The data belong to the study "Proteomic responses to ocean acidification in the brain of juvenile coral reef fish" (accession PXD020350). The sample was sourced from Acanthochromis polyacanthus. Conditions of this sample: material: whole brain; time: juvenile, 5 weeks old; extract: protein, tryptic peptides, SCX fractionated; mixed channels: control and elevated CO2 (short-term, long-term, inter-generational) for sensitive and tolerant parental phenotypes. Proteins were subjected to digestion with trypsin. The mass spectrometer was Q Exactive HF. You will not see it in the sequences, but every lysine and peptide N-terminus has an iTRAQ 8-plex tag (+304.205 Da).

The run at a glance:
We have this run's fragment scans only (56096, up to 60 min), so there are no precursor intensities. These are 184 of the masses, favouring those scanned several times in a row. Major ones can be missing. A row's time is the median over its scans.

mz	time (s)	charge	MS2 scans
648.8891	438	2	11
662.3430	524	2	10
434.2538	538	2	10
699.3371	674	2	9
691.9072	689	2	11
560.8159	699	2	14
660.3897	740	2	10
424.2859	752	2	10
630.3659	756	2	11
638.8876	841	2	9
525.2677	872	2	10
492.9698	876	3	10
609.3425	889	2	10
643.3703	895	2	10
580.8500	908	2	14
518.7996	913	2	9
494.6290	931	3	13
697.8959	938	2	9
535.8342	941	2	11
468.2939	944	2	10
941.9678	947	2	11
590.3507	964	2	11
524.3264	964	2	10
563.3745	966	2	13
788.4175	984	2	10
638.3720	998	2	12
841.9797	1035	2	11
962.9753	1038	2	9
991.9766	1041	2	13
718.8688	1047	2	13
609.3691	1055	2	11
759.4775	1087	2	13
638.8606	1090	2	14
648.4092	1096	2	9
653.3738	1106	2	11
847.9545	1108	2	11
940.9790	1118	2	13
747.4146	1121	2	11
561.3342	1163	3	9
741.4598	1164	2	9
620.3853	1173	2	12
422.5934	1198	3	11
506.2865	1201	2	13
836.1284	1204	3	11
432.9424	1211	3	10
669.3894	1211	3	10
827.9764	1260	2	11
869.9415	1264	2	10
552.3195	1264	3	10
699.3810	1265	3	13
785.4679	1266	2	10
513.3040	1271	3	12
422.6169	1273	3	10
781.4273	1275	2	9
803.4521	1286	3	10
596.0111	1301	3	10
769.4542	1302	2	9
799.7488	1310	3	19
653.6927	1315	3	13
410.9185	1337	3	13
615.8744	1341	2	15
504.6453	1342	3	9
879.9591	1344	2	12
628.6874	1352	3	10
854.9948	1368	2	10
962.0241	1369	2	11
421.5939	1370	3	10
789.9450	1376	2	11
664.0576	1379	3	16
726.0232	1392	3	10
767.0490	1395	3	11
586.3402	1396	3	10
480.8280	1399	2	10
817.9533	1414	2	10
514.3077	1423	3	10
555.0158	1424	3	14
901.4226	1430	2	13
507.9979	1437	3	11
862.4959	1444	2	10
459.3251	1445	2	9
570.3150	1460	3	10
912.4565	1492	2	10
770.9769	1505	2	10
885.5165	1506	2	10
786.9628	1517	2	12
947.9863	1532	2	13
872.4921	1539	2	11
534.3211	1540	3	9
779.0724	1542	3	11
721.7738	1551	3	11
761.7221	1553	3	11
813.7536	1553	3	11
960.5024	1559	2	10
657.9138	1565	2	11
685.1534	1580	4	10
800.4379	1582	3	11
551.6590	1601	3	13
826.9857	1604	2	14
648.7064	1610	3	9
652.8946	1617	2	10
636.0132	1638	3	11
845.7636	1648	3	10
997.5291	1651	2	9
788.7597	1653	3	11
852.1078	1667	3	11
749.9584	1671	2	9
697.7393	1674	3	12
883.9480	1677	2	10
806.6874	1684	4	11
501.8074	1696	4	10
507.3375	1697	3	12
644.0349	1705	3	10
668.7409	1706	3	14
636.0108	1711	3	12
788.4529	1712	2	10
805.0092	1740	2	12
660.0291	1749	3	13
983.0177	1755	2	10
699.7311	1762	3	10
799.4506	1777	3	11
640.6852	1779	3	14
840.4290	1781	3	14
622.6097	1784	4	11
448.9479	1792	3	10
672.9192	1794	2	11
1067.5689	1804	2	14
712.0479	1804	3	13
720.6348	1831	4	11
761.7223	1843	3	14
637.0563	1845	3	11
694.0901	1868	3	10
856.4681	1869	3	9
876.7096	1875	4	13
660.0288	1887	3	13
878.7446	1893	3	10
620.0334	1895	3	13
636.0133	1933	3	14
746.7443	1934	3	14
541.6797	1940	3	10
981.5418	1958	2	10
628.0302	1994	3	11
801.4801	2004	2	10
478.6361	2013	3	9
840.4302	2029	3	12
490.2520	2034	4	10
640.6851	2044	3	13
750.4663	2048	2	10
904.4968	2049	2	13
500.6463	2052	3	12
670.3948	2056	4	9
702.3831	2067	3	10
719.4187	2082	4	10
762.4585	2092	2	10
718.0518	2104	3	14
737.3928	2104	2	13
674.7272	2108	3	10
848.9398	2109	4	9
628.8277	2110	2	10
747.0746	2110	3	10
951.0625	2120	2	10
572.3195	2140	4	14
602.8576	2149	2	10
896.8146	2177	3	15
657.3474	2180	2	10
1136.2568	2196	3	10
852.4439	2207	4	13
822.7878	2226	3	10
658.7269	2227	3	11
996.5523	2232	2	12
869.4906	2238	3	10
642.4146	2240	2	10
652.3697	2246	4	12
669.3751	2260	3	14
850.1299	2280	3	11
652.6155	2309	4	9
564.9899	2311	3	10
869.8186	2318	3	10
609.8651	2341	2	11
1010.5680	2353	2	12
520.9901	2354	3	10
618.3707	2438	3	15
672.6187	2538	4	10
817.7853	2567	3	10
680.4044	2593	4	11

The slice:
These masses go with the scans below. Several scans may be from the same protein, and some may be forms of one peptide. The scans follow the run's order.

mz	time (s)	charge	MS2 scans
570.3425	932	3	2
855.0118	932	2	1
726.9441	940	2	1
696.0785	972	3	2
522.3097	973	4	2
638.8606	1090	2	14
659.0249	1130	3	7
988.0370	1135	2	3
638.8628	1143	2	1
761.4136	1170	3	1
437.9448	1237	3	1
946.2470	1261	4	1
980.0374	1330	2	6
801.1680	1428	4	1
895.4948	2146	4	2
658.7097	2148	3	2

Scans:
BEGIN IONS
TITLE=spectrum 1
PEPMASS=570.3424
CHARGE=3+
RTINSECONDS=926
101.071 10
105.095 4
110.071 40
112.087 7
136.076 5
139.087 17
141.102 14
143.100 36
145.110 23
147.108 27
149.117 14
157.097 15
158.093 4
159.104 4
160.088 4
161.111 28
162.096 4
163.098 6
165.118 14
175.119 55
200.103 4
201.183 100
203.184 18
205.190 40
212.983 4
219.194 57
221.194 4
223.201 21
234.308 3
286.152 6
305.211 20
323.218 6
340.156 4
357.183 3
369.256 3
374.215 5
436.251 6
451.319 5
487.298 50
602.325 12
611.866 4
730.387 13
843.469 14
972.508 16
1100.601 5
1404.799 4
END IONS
Matched peaks:
m/z 175.119: y1+
m/z 374.215: y3+
m/z 487.298: y4+
m/z 602.325: y5+
m/z 730.387: y6+
m/z 843.469: y7+
m/z 972.508: y8+
m/z 369.256: b1++
m/z 611.866: b5++
m/z 158.093: y1-NH3+
m/z 286.152: y2-NH3+
m/z 357.183: y3-NH3+
m/z 101.071: imm. Q
m/z 112.087: imm. R-NH3
m/z 305.211: tag ion
ID: KELQDIAQR
Estimated probability: 0.99
Alternative assignments: n/a
Protein: Fructose-bisphosphate aldolase (A0A3Q1ERN4)

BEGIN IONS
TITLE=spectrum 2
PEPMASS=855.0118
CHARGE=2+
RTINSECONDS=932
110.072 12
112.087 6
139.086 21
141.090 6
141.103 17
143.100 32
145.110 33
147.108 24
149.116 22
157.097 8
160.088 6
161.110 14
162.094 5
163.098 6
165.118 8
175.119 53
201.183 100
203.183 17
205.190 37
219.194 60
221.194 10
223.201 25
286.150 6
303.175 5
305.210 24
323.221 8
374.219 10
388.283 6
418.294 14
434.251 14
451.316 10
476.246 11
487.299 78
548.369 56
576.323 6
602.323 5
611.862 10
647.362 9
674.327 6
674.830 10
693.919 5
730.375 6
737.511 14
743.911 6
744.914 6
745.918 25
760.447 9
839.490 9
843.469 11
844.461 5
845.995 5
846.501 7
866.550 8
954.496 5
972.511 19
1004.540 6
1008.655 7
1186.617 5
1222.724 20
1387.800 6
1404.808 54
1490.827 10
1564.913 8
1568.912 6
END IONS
The same neutral mass as scan 1, at another charge and at about the same time. The peaks in common include that scan's b5++, y1+, y3+, y4+, y5+, y6+, y7+ and y8+.
Matched peaks:
m/z 175.119: y1+
m/z 303.175: y2+
m/z 374.219: y3+
m/z 487.299: y4+
m/z 602.323: y5+
m/z 730.375: y6+
m/z 843.469: y7+
m/z 972.511: y8+
m/z 737.511: b1+
m/z 866.550: b2+
m/z 1222.724: b5+
m/z 611.862: b5++
m/z 286.150: y2-NH3+
m/z 954.496: y8-H2O+
m/z 845.995: parent-H2O++
m/z 846.501: parent-NH3++
m/z 112.087: imm. R-NH3
m/z 305.210: tag ion
ID: KELQDIAQR
Estimated probability: 0.99
Alternative assignments: n/a
Protein: Fructose-bisphosphate aldolase (A0A3Q1ERN4)

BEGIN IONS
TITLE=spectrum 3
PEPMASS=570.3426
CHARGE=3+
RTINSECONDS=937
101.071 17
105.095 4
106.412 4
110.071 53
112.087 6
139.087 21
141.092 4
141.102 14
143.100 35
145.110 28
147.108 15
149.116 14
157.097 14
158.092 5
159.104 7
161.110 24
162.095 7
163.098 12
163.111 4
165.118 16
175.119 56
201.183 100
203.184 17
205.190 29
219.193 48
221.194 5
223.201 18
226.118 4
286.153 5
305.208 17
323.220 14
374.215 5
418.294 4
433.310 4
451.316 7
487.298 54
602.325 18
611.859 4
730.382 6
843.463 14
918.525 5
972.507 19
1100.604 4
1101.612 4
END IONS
The same precursor as scan 1 and at about the same time. The peaks in common include scan 1's b5++, y1+, y3+, y4+, y5+, y6+, y7+ and y8+.
Matched peaks:
m/z 175.119: y1+
m/z 374.215: y3+
m/z 487.298: y4+
m/z 602.325: y5+
m/z 730.382: y6+
m/z 843.463: y7+
m/z 972.507: y8+
m/z 611.859: b5++
m/z 158.092: y1-NH3+
m/z 286.153: y2-NH3+
m/z 101.071: imm. Q
m/z 112.087: imm. R-NH3
ID: KELQDIAQR
Estimated probability: 0.99
Alternative assignments: n/a
Protein: Fructose-bisphosphate aldolase (A0A3Q1ERN4)

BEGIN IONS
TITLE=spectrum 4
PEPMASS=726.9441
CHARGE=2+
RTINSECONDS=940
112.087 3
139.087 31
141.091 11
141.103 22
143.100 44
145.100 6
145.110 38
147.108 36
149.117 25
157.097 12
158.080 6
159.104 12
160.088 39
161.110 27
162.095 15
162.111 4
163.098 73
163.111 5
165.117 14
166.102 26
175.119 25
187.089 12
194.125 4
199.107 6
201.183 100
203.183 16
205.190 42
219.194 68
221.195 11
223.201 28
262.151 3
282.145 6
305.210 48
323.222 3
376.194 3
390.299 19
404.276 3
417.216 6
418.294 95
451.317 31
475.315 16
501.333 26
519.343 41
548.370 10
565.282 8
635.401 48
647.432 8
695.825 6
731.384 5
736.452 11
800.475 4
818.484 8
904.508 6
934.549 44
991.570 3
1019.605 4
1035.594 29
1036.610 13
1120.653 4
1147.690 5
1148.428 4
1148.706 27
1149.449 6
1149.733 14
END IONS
Matched peaks:
m/z 451.317: y1+
m/z 635.401: y3+
m/z 736.452: y4+
m/z 934.549: y6+
m/z 1035.594: y7+
m/z 418.294: b1+
m/z 519.343: b2+
m/z 818.484: b5+
m/z 501.333: b2-H2O+
m/z 800.475: b5-H2O+
m/z 390.299: a1+
m/z 305.210: tag ion
ID: ITPTTPSK
Estimated probability: 0.95
Alternative assignments: n/a
Protein: a variant or close relative of Fructose-bisphosphate aldolase (A0A3Q1ERN4)

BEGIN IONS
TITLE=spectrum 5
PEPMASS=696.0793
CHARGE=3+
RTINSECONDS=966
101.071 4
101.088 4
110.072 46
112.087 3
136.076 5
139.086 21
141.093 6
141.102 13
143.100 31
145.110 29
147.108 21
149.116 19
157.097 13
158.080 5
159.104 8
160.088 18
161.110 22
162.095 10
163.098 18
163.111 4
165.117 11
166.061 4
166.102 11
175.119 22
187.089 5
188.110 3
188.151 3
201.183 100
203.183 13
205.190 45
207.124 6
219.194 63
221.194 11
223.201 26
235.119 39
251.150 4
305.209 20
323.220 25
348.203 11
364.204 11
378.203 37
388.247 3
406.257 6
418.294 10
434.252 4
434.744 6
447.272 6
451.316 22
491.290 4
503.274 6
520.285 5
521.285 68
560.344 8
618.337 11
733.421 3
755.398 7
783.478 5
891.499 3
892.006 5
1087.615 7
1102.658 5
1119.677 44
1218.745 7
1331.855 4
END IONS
Matched peaks:
m/z 175.119: y1+
m/z 1119.677: y7+
m/z 560.344: y7++
m/z 1218.745: y8+
m/z 783.478: y11++
m/z 406.257: b1+
m/z 521.285: b2+
m/z 618.337: b3+
m/z 755.398: b4+
m/z 378.203: b4++
m/z 434.744: b5++
m/z 1102.658: y7-NH3+
m/z 503.274: b2-H2O+
m/z 348.203: internal PHL
m/z 447.272: internal PHLV
m/z 110.072: imm. H
m/z 112.087: imm. R-NH3
m/z 305.209: tag ion
ID: TDPHLVPSITNKR
Estimated probability: 0.99
Alternative assignments: n/a
Protein: Cytochrome c oxidase subunit 5B, mitochondrial (A0A3Q1FQ49)

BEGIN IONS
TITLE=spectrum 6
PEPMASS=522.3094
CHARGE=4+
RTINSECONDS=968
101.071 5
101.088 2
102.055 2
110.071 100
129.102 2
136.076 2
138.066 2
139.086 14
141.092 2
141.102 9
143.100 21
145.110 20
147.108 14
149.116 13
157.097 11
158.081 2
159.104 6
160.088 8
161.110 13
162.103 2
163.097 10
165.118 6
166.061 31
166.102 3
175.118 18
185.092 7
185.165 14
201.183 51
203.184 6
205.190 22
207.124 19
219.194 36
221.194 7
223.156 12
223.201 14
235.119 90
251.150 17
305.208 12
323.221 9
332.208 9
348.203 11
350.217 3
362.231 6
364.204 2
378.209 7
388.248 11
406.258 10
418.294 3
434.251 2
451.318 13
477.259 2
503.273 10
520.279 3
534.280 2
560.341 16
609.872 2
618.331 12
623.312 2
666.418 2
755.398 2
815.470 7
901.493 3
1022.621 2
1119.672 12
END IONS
Same neutral mass as scan 5, in a different charge state and at about the same time. Recurring here: scan 5's b1+, b3+, b4+, y1+, y7+ and y7++.
Matched peaks:
m/z 175.118: y1+
m/z 1022.621: y6+
m/z 1119.672: y7+
m/z 560.341: y7++
m/z 609.872: y8++
m/z 666.418: y9++
m/z 406.258: b1+
m/z 618.331: b3+
m/z 755.398: b4+
m/z 503.273: b2-H2O+
m/z 348.203: internal PHL
m/z 350.217: internal HLV
m/z 110.071: imm. H
ID: TDPHLVPSITNKR
Estimated probability: 0.99
Alternative assignments: n/a
Protein: Cytochrome c oxidase subunit 5B, mitochondrial (A0A3Q1FQ49)

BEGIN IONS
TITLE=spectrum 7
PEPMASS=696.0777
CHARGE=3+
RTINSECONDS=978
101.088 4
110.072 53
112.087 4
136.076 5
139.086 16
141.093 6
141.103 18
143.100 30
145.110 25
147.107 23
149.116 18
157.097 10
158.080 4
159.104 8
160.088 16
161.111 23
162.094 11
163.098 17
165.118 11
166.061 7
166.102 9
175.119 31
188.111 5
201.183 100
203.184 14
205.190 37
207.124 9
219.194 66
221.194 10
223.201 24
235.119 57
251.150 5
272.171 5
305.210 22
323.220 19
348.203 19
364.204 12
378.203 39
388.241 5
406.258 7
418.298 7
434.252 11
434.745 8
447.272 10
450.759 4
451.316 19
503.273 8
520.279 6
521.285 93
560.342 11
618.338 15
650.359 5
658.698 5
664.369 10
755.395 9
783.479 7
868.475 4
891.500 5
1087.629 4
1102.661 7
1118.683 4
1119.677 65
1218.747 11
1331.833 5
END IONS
The same neutral mass as scan 6, at another charge and at about the same time. Shared peaks include scan 6's b1+, b3+, b4+, y1+, y7+ and y7++.
Matched peaks:
m/z 175.119: y1+
m/z 1119.677: y7+
m/z 560.342: y7++
m/z 1218.747: y8+
m/z 1331.833: y9+
m/z 783.479: y11++
m/z 406.258: b1+
m/z 521.285: b2+
m/z 618.338: b3+
m/z 755.395: b4+
m/z 378.203: b4++
m/z 868.475: b5+
m/z 434.745: b5++
m/z 1102.661: y7-NH3+
m/z 503.273: b2-H2O+
m/z 348.203: internal PHL
m/z 447.272: internal PHLV
m/z 110.072: imm. H
m/z 112.087: imm. R-NH3
m/z 305.210: tag ion
ID: TDPHLVPSITNKR
Estimated probability: 0.99
Alternative assignments: n/a
Protein: Cytochrome c oxidase subunit 5B, mitochondrial (A0A3Q1FQ49)

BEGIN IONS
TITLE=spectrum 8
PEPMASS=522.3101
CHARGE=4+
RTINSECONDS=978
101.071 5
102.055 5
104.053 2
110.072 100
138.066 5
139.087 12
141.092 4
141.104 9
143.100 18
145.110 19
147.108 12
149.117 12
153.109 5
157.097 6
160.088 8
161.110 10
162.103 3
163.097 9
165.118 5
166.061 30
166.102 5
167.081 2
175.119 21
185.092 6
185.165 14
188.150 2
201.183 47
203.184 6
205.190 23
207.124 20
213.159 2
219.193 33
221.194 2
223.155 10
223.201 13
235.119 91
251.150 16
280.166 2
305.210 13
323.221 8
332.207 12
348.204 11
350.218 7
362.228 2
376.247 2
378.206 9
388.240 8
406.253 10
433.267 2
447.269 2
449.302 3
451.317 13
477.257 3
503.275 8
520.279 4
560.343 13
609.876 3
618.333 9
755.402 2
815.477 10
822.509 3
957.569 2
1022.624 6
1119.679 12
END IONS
Same neutral mass as scan 7, at another charge and at about the same time. Recurring here: scan 7's b3+, b4+, b4++, y1+, y7+ and y7++.
Matched peaks:
m/z 175.119: y1+
m/z 822.509: y4+
m/z 1022.624: y6+
m/z 1119.679: y7+
m/z 560.343: y7++
m/z 609.876: y8++
m/z 618.333: b3+
m/z 755.402: b4+
m/z 378.206: b4++
m/z 503.275: b2-H2O+
m/z 348.204: internal PHL
m/z 350.218: internal HLV
m/z 447.269: internal PHLV
m/z 110.072: imm. H
m/z 305.210: tag ion
ID: TDPHLVPSITNKR
Estimated probability: 0.99
Alternative assignments: n/a
Protein: Cytochrome c oxidase subunit 5B, mitochondrial (A0A3Q1FQ49)

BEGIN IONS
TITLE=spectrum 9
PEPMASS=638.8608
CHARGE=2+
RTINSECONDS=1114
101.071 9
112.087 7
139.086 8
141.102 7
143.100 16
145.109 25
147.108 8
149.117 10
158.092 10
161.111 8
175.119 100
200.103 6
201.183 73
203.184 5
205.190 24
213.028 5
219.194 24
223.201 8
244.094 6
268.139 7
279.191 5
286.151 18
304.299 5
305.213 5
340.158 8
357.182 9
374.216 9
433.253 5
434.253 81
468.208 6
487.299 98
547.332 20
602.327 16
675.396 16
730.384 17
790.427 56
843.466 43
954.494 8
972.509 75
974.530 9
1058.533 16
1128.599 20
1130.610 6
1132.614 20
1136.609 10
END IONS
Against scan 1, this peptide measures about 432.30 Da lighter. Recurring here: scan 1's y1+, y3+, y4+, y5+, y6+ and y7+.
Matched peaks:
m/z 175.119: y1+
m/z 374.216: y3+
m/z 487.299: y4+
m/z 602.327: y5+
m/z 730.384: y6+
m/z 843.466: y7+
m/z 434.253: b1+
m/z 547.332: b2+
m/z 675.396: b3+
m/z 790.427: b4+
m/z 974.530: b6+
m/z 158.092: y1-NH3+
m/z 286.151: y2-NH3+
m/z 357.182: y3-NH3+
m/z 200.103: internal AQ
m/z 244.094: internal QD
m/z 101.071: imm. Q
m/z 112.087: imm. R-NH3
m/z 305.213: tag ion
ID: ELQDIAQR
Estimated probability: 0.99
Alternative assignments: n/a
Protein: Fructose-bisphosphate aldolase (A0A3Q1ERN4)

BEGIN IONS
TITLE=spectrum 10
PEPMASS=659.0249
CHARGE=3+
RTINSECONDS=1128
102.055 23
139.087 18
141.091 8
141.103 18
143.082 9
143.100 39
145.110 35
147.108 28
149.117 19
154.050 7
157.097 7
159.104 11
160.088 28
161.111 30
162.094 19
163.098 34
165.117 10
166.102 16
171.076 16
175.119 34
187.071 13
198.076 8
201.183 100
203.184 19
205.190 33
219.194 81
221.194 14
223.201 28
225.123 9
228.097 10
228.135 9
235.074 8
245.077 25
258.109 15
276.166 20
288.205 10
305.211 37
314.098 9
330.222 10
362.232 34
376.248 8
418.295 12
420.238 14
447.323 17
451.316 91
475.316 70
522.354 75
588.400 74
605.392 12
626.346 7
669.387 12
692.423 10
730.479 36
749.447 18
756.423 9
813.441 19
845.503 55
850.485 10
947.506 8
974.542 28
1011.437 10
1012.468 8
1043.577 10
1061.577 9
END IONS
Matched peaks:
m/z 451.316: y1+
m/z 522.354: y2+
m/z 669.387: y3+
m/z 756.423: y4+
m/z 813.441: y5+
m/z 362.232: b1+
m/z 475.316: b2+
m/z 588.400: b3+
m/z 730.479: b5+
m/z 845.503: b6+
m/z 974.542: b7+
m/z 1061.577: b8+
m/z 605.392: y3-CH4SO+
m/z 692.423: y4-CH4SO+
m/z 749.447: y5-CH4SO+
m/z 850.485: y6-CH4SO+
m/z 1043.577: b8-H2O+
m/z 447.323: a2+
m/z 258.109: internal AAD
m/z 102.055: imm. E
m/z 305.211: tag ion
ID: GILAADESTGSM[Oxidation]AK
Estimated probability: 0.99
Alternative assignments: n/a
Protein: Fructose-bisphosphate aldolase (A0A3Q1ERN4)

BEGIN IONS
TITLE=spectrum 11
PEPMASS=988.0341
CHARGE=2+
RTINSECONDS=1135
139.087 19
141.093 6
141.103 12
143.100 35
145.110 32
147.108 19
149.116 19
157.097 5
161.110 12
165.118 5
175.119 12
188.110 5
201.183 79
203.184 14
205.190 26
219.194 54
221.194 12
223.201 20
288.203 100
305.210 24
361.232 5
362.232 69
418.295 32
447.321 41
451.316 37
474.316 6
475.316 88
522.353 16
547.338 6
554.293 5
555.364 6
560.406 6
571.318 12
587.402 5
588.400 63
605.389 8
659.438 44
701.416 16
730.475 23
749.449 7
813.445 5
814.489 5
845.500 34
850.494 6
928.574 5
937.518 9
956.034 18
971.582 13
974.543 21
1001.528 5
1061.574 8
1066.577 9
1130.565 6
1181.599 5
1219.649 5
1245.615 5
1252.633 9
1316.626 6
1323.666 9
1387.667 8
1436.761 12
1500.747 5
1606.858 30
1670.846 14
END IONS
The same neutral mass as scan 10, in a different charge state and at about the same time. Recurring here: that scan's b3+, b5+, b6+, b7+, b8+, y1+, y2+ and y5+.
Matched peaks:
m/z 451.316: y1+
m/z 522.353: y2+
m/z 813.445: y5+
m/z 1001.528: y7+
m/z 1130.565: y8+
m/z 1316.626: y10+
m/z 1387.667: y11+
m/z 1500.747: y12+
m/z 362.232: b1+
m/z 475.316: b2+
m/z 588.400: b3+
m/z 659.438: b4+
m/z 730.475: b5+
m/z 845.500: b6+
m/z 974.543: b7+
m/z 1061.574: b8+
m/z 1219.649: b10+
m/z 605.389: y3-CH4SO+
m/z 749.449: y5-CH4SO+
m/z 850.494: y6-CH4SO+
m/z 937.518: y7-CH4SO+
m/z 1181.599: y9-CH4SO+
m/z 1252.633: y10-CH4SO+
m/z 1323.666: y11-CH4SO+
m/z 447.321: a2+
m/z 560.406: a3+
m/z 956.034: parent-CH4SO++
m/z 305.210: tag ion
ID: GILAADESTGSM[Oxidation]AK
Estimated probability: 0.99
Alternative assignments: n/a
Protein: Fructose-bisphosphate aldolase (A0A3Q1ERN4)

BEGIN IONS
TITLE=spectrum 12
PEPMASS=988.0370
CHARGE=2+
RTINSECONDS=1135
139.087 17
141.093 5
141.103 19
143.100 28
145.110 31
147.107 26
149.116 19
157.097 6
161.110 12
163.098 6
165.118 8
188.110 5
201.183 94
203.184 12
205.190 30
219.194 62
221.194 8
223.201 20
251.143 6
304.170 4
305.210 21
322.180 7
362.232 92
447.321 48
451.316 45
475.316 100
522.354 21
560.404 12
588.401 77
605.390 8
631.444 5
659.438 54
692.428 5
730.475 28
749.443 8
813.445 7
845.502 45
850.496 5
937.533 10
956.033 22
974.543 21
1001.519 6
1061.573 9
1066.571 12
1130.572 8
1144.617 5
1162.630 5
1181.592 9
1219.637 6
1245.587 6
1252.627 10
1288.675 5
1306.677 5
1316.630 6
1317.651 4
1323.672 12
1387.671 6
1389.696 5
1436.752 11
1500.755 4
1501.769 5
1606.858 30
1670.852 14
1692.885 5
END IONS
Same precursor as scan 11 and at about the same time. The peaks in common include that scan's y1+, y2+, y5+, y7+, y8+, y10+, y11+ and y12+.
Matched peaks:
m/z 451.316: y1+
m/z 522.354: y2+
m/z 813.445: y5+
m/z 1001.519: y7+
m/z 1130.572: y8+
m/z 1245.587: y9+
m/z 1316.630: y10+
m/z 1387.671: y11+
m/z 1500.755: y12+
m/z 362.232: b1+
m/z 475.316: b2+
m/z 588.401: b3+
m/z 659.438: b4+
m/z 730.475: b5+
m/z 845.502: b6+
m/z 974.543: b7+
m/z 1061.573: b8+
m/z 1162.630: b9+
m/z 1219.637: b10+
m/z 1306.677: b11+
m/z 605.390: y3-CH4SO+
m/z 749.443: y5-CH4SO+
m/z 850.496: y6-CH4SO+
m/z 1066.571: y8-CH4SO+
m/z 1181.592: y9-CH4SO+
m/z 1252.627: y10-CH4SO+
m/z 1323.672: y11-CH4SO+
m/z 1436.752: y12-CH4SO+
m/z 1144.617: b9-H2O+
m/z 1288.675: b11-H2O+
m/z 447.321: a2+
m/z 560.404: a3+
m/z 631.444: a4+
m/z 956.033: parent-CH4SO++
m/z 305.210: tag ion
m/z 1501.769: y12+ isotope
ID: GILAADESTGSM[Oxidation]AK
Estimated probability: 0.99
Alternative assignments: n/a
Protein: Fructose-bisphosphate aldolase (A0A3Q1ERN4)

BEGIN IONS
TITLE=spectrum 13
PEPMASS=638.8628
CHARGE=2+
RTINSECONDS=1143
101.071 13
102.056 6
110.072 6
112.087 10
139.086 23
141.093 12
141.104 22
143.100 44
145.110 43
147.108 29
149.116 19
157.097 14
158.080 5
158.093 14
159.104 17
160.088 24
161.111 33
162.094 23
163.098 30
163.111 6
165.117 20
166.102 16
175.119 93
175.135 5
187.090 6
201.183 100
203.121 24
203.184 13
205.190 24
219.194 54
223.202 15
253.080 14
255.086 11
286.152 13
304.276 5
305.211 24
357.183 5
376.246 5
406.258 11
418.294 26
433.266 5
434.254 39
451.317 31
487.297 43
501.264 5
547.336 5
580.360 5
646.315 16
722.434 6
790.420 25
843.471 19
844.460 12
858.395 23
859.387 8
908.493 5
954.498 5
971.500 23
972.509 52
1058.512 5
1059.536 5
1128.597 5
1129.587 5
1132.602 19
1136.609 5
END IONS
Same precursor as scan 9 and at about the same time. Recurring here: scan 9's b1+, b2+, b4+, y1+, y4+ and y7+.
Matched peaks:
m/z 175.119: y1+
m/z 487.297: y4+
m/z 843.471: y7+
m/z 434.254: b1+
m/z 547.336: b2+
m/z 790.420: b4+
m/z 158.093: y1-NH3+
m/z 286.152: y2-NH3+
m/z 357.183: y3-NH3+
m/z 406.258: a1+
m/z 101.071: imm. Q
m/z 102.056: imm. E
m/z 112.087: imm. R-NH3
m/z 305.211: tag ion
ID: ELQDIAQR
Estimated probability: 0.98
Alternative assignments: n/a
Protein: Fructose-bisphosphate aldolase (A0A3Q1ERN4)

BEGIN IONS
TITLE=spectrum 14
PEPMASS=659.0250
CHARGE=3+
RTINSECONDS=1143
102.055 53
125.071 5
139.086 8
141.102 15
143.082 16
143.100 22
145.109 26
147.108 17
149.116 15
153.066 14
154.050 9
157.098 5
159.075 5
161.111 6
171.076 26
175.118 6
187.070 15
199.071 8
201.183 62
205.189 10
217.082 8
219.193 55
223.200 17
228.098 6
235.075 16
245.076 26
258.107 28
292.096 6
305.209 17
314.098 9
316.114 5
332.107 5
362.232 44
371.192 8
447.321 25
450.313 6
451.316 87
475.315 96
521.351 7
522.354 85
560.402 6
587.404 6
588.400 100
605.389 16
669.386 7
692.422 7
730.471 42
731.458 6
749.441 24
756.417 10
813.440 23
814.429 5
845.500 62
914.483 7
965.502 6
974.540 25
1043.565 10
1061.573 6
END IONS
The same precursor as scan 10 and at about the same time. Shared peaks include scan 10's b6+, b7+, b8+, y1+, y2+, y3+, y4+ and y5+.
Matched peaks:
m/z 451.316: y1+
m/z 522.354: y2+
m/z 669.386: y3+
m/z 756.417: y4+
m/z 813.440: y5+
m/z 914.483: y6+
m/z 362.232: b1+
m/z 475.315: b2+
m/z 588.400: b3+
m/z 730.471: b5+
m/z 845.500: b6+
m/z 974.540: b7+
m/z 1061.573: b8+
m/z 605.389: y3-CH4SO+
m/z 692.422: y4-CH4SO+
m/z 749.441: y5-CH4SO+
m/z 1043.565: b8-H2O+
m/z 447.321: a2+
m/z 560.402: a3+
m/z 143.082: internal AA
m/z 159.075: internal TG
m/z 187.070: internal AD
m/z 199.071: internal ES-H2O
m/z 217.082: internal ES
m/z 235.075: internal SM[Oxidation]
m/z 245.076: internal DE
m/z 258.107: internal AAD
m/z 292.096: internal GSM[Oxidation]
m/z 314.098: internal DES-H2O
m/z 316.114: internal ADE
m/z 332.107: internal DES
m/z 371.192: internal LAAD
m/z 102.055: imm. E
m/z 305.209: tag ion
ID: GILAADESTGSM[Oxidation]AK
Estimated probability: 0.99
Alternative assignments: n/a
Protein: Fructose-bisphosphate aldolase (A0A3Q1ERN4)

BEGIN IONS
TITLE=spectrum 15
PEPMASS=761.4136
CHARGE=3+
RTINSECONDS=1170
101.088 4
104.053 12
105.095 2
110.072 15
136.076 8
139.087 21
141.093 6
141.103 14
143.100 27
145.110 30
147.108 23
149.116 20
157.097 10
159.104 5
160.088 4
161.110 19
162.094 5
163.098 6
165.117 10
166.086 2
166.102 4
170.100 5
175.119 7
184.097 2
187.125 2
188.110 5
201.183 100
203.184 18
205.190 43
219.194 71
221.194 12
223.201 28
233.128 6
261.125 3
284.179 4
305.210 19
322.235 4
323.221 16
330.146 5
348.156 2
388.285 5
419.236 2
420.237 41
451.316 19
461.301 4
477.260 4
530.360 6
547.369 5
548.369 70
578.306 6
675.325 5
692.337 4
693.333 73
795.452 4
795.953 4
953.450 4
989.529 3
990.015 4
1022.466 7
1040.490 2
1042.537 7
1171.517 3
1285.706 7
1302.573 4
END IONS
Matched peaks:
m/z 451.316: y1+
m/z 548.369: y2+
m/z 795.452: y8++
m/z 420.237: b1+
m/z 477.260: b2+
m/z 578.306: b3+
m/z 693.333: b4+
m/z 953.450: b6+
m/z 1040.490: b7+
m/z 1171.517: b8+
m/z 1302.573: b9+
m/z 530.360: y2-H2O+
m/z 675.325: b4-H2O+
m/z 1022.466: b7-H2O+
m/z 330.146: internal PYS-H2O
m/z 348.156: internal PYS
m/z 1042.537: internal PYSMMK
m/z 104.053: imm. M
m/z 136.076: imm. Y
m/z 305.210: tag ion
m/z 795.953: y8++ isotope
ID: DGTDPYSMMKPK
Estimated probability: 0.99
Alternative assignments: n/a
Protein: Cytochrome c oxidase subunit 5B, mitochondrial (A0A3Q1FQ49)

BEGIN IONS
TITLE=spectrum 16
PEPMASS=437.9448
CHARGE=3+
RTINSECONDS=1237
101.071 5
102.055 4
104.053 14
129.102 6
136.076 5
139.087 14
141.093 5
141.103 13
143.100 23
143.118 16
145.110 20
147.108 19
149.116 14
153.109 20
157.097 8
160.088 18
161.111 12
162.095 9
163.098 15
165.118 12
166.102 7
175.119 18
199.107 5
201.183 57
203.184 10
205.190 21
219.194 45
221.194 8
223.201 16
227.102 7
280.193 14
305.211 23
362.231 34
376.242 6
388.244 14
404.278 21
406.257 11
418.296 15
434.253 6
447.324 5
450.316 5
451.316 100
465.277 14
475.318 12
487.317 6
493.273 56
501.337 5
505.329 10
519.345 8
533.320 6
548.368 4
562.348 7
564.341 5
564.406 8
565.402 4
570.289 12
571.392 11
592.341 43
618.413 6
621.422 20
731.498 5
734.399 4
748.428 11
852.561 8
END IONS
Matched peaks:
m/z 451.316: y1+
m/z 564.406: y2+
m/z 621.422: y3+
m/z 362.231: b1+
m/z 493.273: b2+
m/z 592.341: b3+
m/z 748.428: b5+
m/z 465.277: a2+
m/z 564.341: a3+
m/z 104.053: imm. M
m/z 305.211: tag ion
ID: GMVVGIK
Estimated probability: 0.99
Alternative assignments: n/a
Protein: a variant or close relative of Fructose-bisphosphate aldolase (A0A3Q1ERN4)

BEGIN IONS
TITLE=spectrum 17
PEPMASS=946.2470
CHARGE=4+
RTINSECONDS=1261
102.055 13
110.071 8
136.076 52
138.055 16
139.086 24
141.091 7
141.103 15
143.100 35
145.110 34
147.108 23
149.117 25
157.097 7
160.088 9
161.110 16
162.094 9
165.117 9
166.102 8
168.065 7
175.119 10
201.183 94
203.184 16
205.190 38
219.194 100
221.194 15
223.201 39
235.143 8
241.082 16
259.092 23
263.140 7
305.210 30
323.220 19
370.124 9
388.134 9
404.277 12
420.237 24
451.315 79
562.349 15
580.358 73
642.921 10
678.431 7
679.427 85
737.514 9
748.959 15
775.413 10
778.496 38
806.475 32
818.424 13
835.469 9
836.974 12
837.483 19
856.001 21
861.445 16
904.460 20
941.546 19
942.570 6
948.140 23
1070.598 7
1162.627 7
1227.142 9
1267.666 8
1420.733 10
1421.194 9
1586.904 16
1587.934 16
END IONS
Matched peaks:
m/z 451.315: y1+
m/z 580.358: y2+
m/z 679.427: y3+
m/z 778.496: y4+
m/z 941.546: y5+
m/z 1070.598: y6+
m/z 420.237: b1+
m/z 642.921: b3++
m/z 748.959: b5++
m/z 806.475: b6++
m/z 856.001: b7++
m/z 1162.627: b12++
m/z 775.413: b12+++
m/z 1227.142: b13++
m/z 818.424: b13+++
m/z 861.445: b14+++
m/z 904.460: b15+++
m/z 562.349: y2-H2O+
m/z 370.124: internal EEE-H2O
m/z 388.134: internal EEE
m/z 102.055: imm. E
m/z 136.076: imm. Y
m/z 305.210: tag ion
ID: DKKPDDVPEEEEEEEEYVVEK as its M+1 isotope
Estimated probability: 0.99
Alternative assignments: n/a
Protein: Chromobox homolog 1b (HP1 beta homolog Drosophila) (A0A3Q1GGS1)

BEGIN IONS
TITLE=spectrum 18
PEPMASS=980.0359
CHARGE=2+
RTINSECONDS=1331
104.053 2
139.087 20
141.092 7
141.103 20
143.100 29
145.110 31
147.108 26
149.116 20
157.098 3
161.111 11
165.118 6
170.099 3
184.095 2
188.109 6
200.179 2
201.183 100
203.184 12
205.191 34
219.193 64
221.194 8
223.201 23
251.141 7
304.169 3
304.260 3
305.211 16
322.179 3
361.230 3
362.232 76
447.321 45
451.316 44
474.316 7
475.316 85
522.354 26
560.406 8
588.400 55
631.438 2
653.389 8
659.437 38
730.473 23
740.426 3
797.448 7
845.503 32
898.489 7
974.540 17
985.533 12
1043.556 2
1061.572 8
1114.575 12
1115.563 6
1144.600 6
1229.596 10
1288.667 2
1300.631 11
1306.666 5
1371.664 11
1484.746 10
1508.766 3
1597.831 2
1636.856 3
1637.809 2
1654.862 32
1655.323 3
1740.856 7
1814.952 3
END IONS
Relative to scan 10, this peptide measures about 16.00 Da lighter. Recurring here: that scan's b2+, b3+, b5+, b6+, b7+, b8+, y1+ and y2+. Shifted by that mass: that scan's y3+ to 653.389, y4+ to 740.426, y5+ to 797.448.
Matched peaks:
m/z 451.316: y1+
m/z 522.354: y2+
m/z 653.389: y3+
m/z 740.426: y4+
m/z 797.448: y5+
m/z 898.489: y6+
m/z 985.533: y7+
m/z 1114.575: y8+
m/z 1229.596: y9+
m/z 1300.631: y10+
m/z 1371.664: y11+
m/z 1484.746: y12+
m/z 1597.831: y13+
m/z 362.232: b1+
m/z 475.316: b2+
m/z 588.400: b3+
m/z 659.437: b4+
m/z 730.473: b5+
m/z 845.503: b6+
m/z 974.540: b7+
m/z 1061.572: b8+
m/z 1306.666: b11+
m/z 1508.766: b13+
m/z 1043.556: b8-H2O+
m/z 1144.600: b9-H2O+
m/z 1288.667: b11-H2O+
m/z 447.321: a2+
m/z 560.406: a3+
m/z 631.438: a4+
m/z 104.053: imm. M
m/z 305.211: tag ion
ID: GILAADESTGSMAK
Estimated probability: 0.99
Alternative assignments: n/a
Protein: Fructose-bisphosphate aldolase (A0A3Q1ERN4)

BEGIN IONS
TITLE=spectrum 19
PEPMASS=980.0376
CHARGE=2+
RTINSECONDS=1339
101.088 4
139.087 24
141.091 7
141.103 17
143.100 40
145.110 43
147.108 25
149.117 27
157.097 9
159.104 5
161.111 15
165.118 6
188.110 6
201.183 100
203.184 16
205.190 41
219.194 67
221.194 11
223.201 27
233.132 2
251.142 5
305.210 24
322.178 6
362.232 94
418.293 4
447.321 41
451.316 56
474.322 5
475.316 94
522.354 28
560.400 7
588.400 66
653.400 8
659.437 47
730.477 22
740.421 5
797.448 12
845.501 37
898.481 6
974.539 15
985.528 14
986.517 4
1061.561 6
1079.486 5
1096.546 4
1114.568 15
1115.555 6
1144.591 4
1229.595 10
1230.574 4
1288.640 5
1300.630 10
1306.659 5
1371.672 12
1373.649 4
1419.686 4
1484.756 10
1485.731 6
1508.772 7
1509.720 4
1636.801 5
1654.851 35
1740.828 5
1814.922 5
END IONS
Same precursor as scan 18 and at about the same time. Shared peaks include that scan's y5+, y6+, y7+, y8+, y9+, y10+, y11+ and y12+.
Matched peaks:
m/z 451.316: y1+
m/z 522.354: y2+
m/z 653.400: y3+
m/z 740.421: y4+
m/z 797.448: y5+
m/z 898.481: y6+
m/z 985.528: y7+
m/z 1114.568: y8+
m/z 1229.595: y9+
m/z 1300.630: y10+
m/z 1371.672: y11+
m/z 1484.756: y12+
m/z 362.232: b1+
m/z 475.316: b2+
m/z 588.400: b3+
m/z 659.437: b4+
m/z 730.477: b5+
m/z 845.501: b6+
m/z 974.539: b7+
m/z 1061.561: b8+
m/z 1306.659: b11+
m/z 1508.772: b13+
m/z 1096.546: y8-H2O+
m/z 1419.686: b12-H2O+
m/z 447.321: a2+
m/z 560.400: a3+
m/z 305.210: tag ion
ID: GILAADESTGSMAK
Estimated probability: 0.99
Alternative assignments: n/a
Protein: Fructose-bisphosphate aldolase (A0A3Q1ERN4)

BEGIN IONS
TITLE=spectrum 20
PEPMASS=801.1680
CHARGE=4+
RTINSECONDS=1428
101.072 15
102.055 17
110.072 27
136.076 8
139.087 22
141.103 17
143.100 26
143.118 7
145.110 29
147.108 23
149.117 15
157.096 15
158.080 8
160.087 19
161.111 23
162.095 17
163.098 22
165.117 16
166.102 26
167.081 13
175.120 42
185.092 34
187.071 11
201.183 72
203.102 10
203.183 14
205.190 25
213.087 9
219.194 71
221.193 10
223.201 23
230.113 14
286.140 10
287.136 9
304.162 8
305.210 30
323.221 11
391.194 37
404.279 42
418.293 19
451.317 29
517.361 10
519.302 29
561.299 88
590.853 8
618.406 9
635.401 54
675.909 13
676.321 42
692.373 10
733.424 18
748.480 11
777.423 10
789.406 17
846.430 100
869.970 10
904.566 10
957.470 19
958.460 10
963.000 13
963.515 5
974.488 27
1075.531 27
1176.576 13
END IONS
Matched peaks:
m/z 175.120: y1+
m/z 304.162: y2+
m/z 391.194: y3+
m/z 561.299: y5+
m/z 676.321: y6+
m/z 789.406: y7+
m/z 846.430: y8+
m/z 974.488: y9+
m/z 1075.531: y10+
m/z 1176.576: y11+
m/z 404.279: b1+
m/z 519.302: b2+
m/z 590.853: b6++
m/z 675.909: b8++
m/z 733.424: b9++
m/z 869.970: b12++
m/z 963.000: b14++
m/z 287.136: y2-NH3+
m/z 957.470: y9-NH3+
m/z 230.113: internal GTA
m/z 286.140: internal GLN[Deamidated]
m/z 101.072: imm. Q
m/z 102.055: imm. E
m/z 305.210: tag ion
ID: VDKGTAGLN[Deamidated]GTDGETTTQGLDGLSER
Estimated probability: 0.95
Alternative assignments: n/a
Protein: a variant or close relative of Fructose-bisphosphate aldolase (A0A3Q1ERN4)

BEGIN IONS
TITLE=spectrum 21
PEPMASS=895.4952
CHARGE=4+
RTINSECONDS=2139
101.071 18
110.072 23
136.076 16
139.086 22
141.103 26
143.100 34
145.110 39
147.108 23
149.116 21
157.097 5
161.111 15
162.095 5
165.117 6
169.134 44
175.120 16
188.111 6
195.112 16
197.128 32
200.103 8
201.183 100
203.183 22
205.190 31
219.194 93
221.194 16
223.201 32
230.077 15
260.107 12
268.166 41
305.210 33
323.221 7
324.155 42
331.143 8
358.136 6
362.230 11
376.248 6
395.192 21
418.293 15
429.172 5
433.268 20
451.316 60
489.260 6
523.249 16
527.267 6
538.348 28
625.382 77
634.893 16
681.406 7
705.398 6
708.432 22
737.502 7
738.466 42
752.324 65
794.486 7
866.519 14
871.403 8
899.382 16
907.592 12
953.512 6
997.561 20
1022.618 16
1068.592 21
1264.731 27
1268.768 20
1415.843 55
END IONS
Matched peaks: nothing assigned
ID: unidentified

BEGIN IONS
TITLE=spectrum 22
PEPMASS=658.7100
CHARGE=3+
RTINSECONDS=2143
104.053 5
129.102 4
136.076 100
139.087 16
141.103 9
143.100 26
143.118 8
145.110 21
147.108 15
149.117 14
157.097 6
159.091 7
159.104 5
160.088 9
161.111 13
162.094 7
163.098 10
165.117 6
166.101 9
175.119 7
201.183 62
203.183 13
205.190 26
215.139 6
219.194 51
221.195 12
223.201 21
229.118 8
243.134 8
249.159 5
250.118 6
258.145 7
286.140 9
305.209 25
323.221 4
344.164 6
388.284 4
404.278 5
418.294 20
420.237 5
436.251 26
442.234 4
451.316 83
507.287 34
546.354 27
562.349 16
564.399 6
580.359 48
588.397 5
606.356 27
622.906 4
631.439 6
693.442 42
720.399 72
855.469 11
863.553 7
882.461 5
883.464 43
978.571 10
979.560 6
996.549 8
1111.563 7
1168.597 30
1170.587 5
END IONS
Matched peaks:
m/z 451.316: y1+
m/z 580.359: y2+
m/z 693.442: y3+
m/z 863.553: y5+
m/z 978.571: y6+
m/z 436.251: b1+
m/z 507.287: b2+
m/z 606.356: b3+
m/z 720.399: b4+
m/z 883.464: b5+
m/z 996.549: b6+
m/z 1111.563: b7+
m/z 1168.597: b8+
m/z 562.349: y2-H2O+
m/z 855.469: a5+
m/z 215.139: internal LE-CO
m/z 229.118: internal ID
m/z 243.134: internal LE
m/z 286.140: internal IDG
m/z 104.053: imm. M
m/z 136.076: imm. Y
m/z 305.209: tag ion
ID: MAVNYIDGILEK
Estimated probability: 0.99
Alternative assignments: n/a
Protein: Prosaposin (A0A3Q1E9V8)

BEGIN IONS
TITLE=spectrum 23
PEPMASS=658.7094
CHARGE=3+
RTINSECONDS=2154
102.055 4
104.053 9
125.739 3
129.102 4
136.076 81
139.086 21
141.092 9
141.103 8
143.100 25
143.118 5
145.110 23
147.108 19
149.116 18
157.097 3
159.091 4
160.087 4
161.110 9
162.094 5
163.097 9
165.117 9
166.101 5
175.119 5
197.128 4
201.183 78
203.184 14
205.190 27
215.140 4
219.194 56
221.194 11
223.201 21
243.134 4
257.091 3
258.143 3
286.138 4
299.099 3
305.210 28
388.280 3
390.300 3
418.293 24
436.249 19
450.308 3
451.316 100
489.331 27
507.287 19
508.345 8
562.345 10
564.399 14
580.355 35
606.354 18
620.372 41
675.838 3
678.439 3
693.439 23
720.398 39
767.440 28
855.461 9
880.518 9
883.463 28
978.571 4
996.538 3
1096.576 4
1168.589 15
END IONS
Same precursor as scan 22 and at about the same time. The peaks in common include that scan's b4+, b5+, b6+, b8+, y1+, y2+, y3+ and y6+.
Matched peaks:
m/z 451.316: y1+
m/z 580.355: y2+
m/z 693.439: y3+
m/z 978.571: y6+
m/z 436.249: b1+
m/z 507.287: b2+
m/z 606.354: b3+
m/z 720.398: b4+
m/z 883.463: b5+
m/z 996.538: b6+
m/z 1168.589: b8+
m/z 562.345: y2-H2O+
m/z 855.461: a5+
m/z 286.138: internal IDG
m/z 102.055: imm. E
m/z 104.053: imm. M
m/z 136.076: imm. Y
m/z 305.210: tag ion
ID: MAVNYIDGILEK
Estimated probability: 0.99
Alternative assignments: n/a
Protein: Prosaposin (A0A3Q1E9V8)

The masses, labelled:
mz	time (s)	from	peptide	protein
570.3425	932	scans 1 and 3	KELQDIAQR	Fructose-bisphosphate aldolase (A0A3Q1ERN4)
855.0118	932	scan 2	KELQDIAQR	Fructose-bisphosphate aldolase (A0A3Q1ERN4)
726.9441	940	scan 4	ITPTTPSK	a variant or close relative of Fructose-bisphosphate aldolase (A0A3Q1ERN4)
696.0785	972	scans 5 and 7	TDPHLVPSITNKR	Cytochrome c oxidase subunit 5B, mitochondrial (A0A3Q1FQ49)
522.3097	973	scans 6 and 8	TDPHLVPSITNKR	Cytochrome c oxidase subunit 5B, mitochondrial (A0A3Q1FQ49)
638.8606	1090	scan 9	ELQDIAQR	Fructose-bisphosphate aldolase (A0A3Q1ERN4)
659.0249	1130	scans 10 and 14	GILAADESTGSM[Oxidation]AK	Fructose-bisphosphate aldolase (A0A3Q1ERN4)
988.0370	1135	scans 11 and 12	GILAADESTGSM[Oxidation]AK	Fructose-bisphosphate aldolase (A0A3Q1ERN4)
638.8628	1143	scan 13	ELQDIAQR	Fructose-bisphosphate aldolase (A0A3Q1ERN4)
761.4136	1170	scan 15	DGTDPYSMMKPK	Cytochrome c oxidase subunit 5B, mitochondrial (A0A3Q1FQ49)
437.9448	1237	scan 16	GMVVGIK	a variant or close relative of Fructose-bisphosphate aldolase (A0A3Q1ERN4)
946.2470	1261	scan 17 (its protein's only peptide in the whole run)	DKKPDDVPEEEEEEEEYVVEK as its M+1 isotope	Chromobox homolog 1b (HP1 beta homolog Drosophila) (A0A3Q1GGS1) (rests on one peptide)
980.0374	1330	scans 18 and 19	GILAADESTGSMAK	Fructose-bisphosphate aldolase (A0A3Q1ERN4)
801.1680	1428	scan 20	VDKGTAGLN[Deamidated]GTDGETTTQGLDGLSER	a variant or close relative of Fructose-bisphosphate aldolase (A0A3Q1ERN4)
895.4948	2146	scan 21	not assigned	-
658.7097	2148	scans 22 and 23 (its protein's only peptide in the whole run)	MAVNYIDGILEK	Prosaposin (A0A3Q1E9V8) (rests on one peptide)

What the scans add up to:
- Scans 1, 2, 3, 4, 9, 10, 11, 12, 13, 14, 16, 18, 19 and 20: 6 peptides of Fructose-bisphosphate aldolase (A0A3Q1ERN4) or of its close relatives.
- Scans 5, 6, 7, 8 and 15: 2 peptides of Cytochrome c oxidase subunit 5B, mitochondrial (A0A3Q1FQ49). These scans cover residues 97-108 and 115-127 of its 149 residues.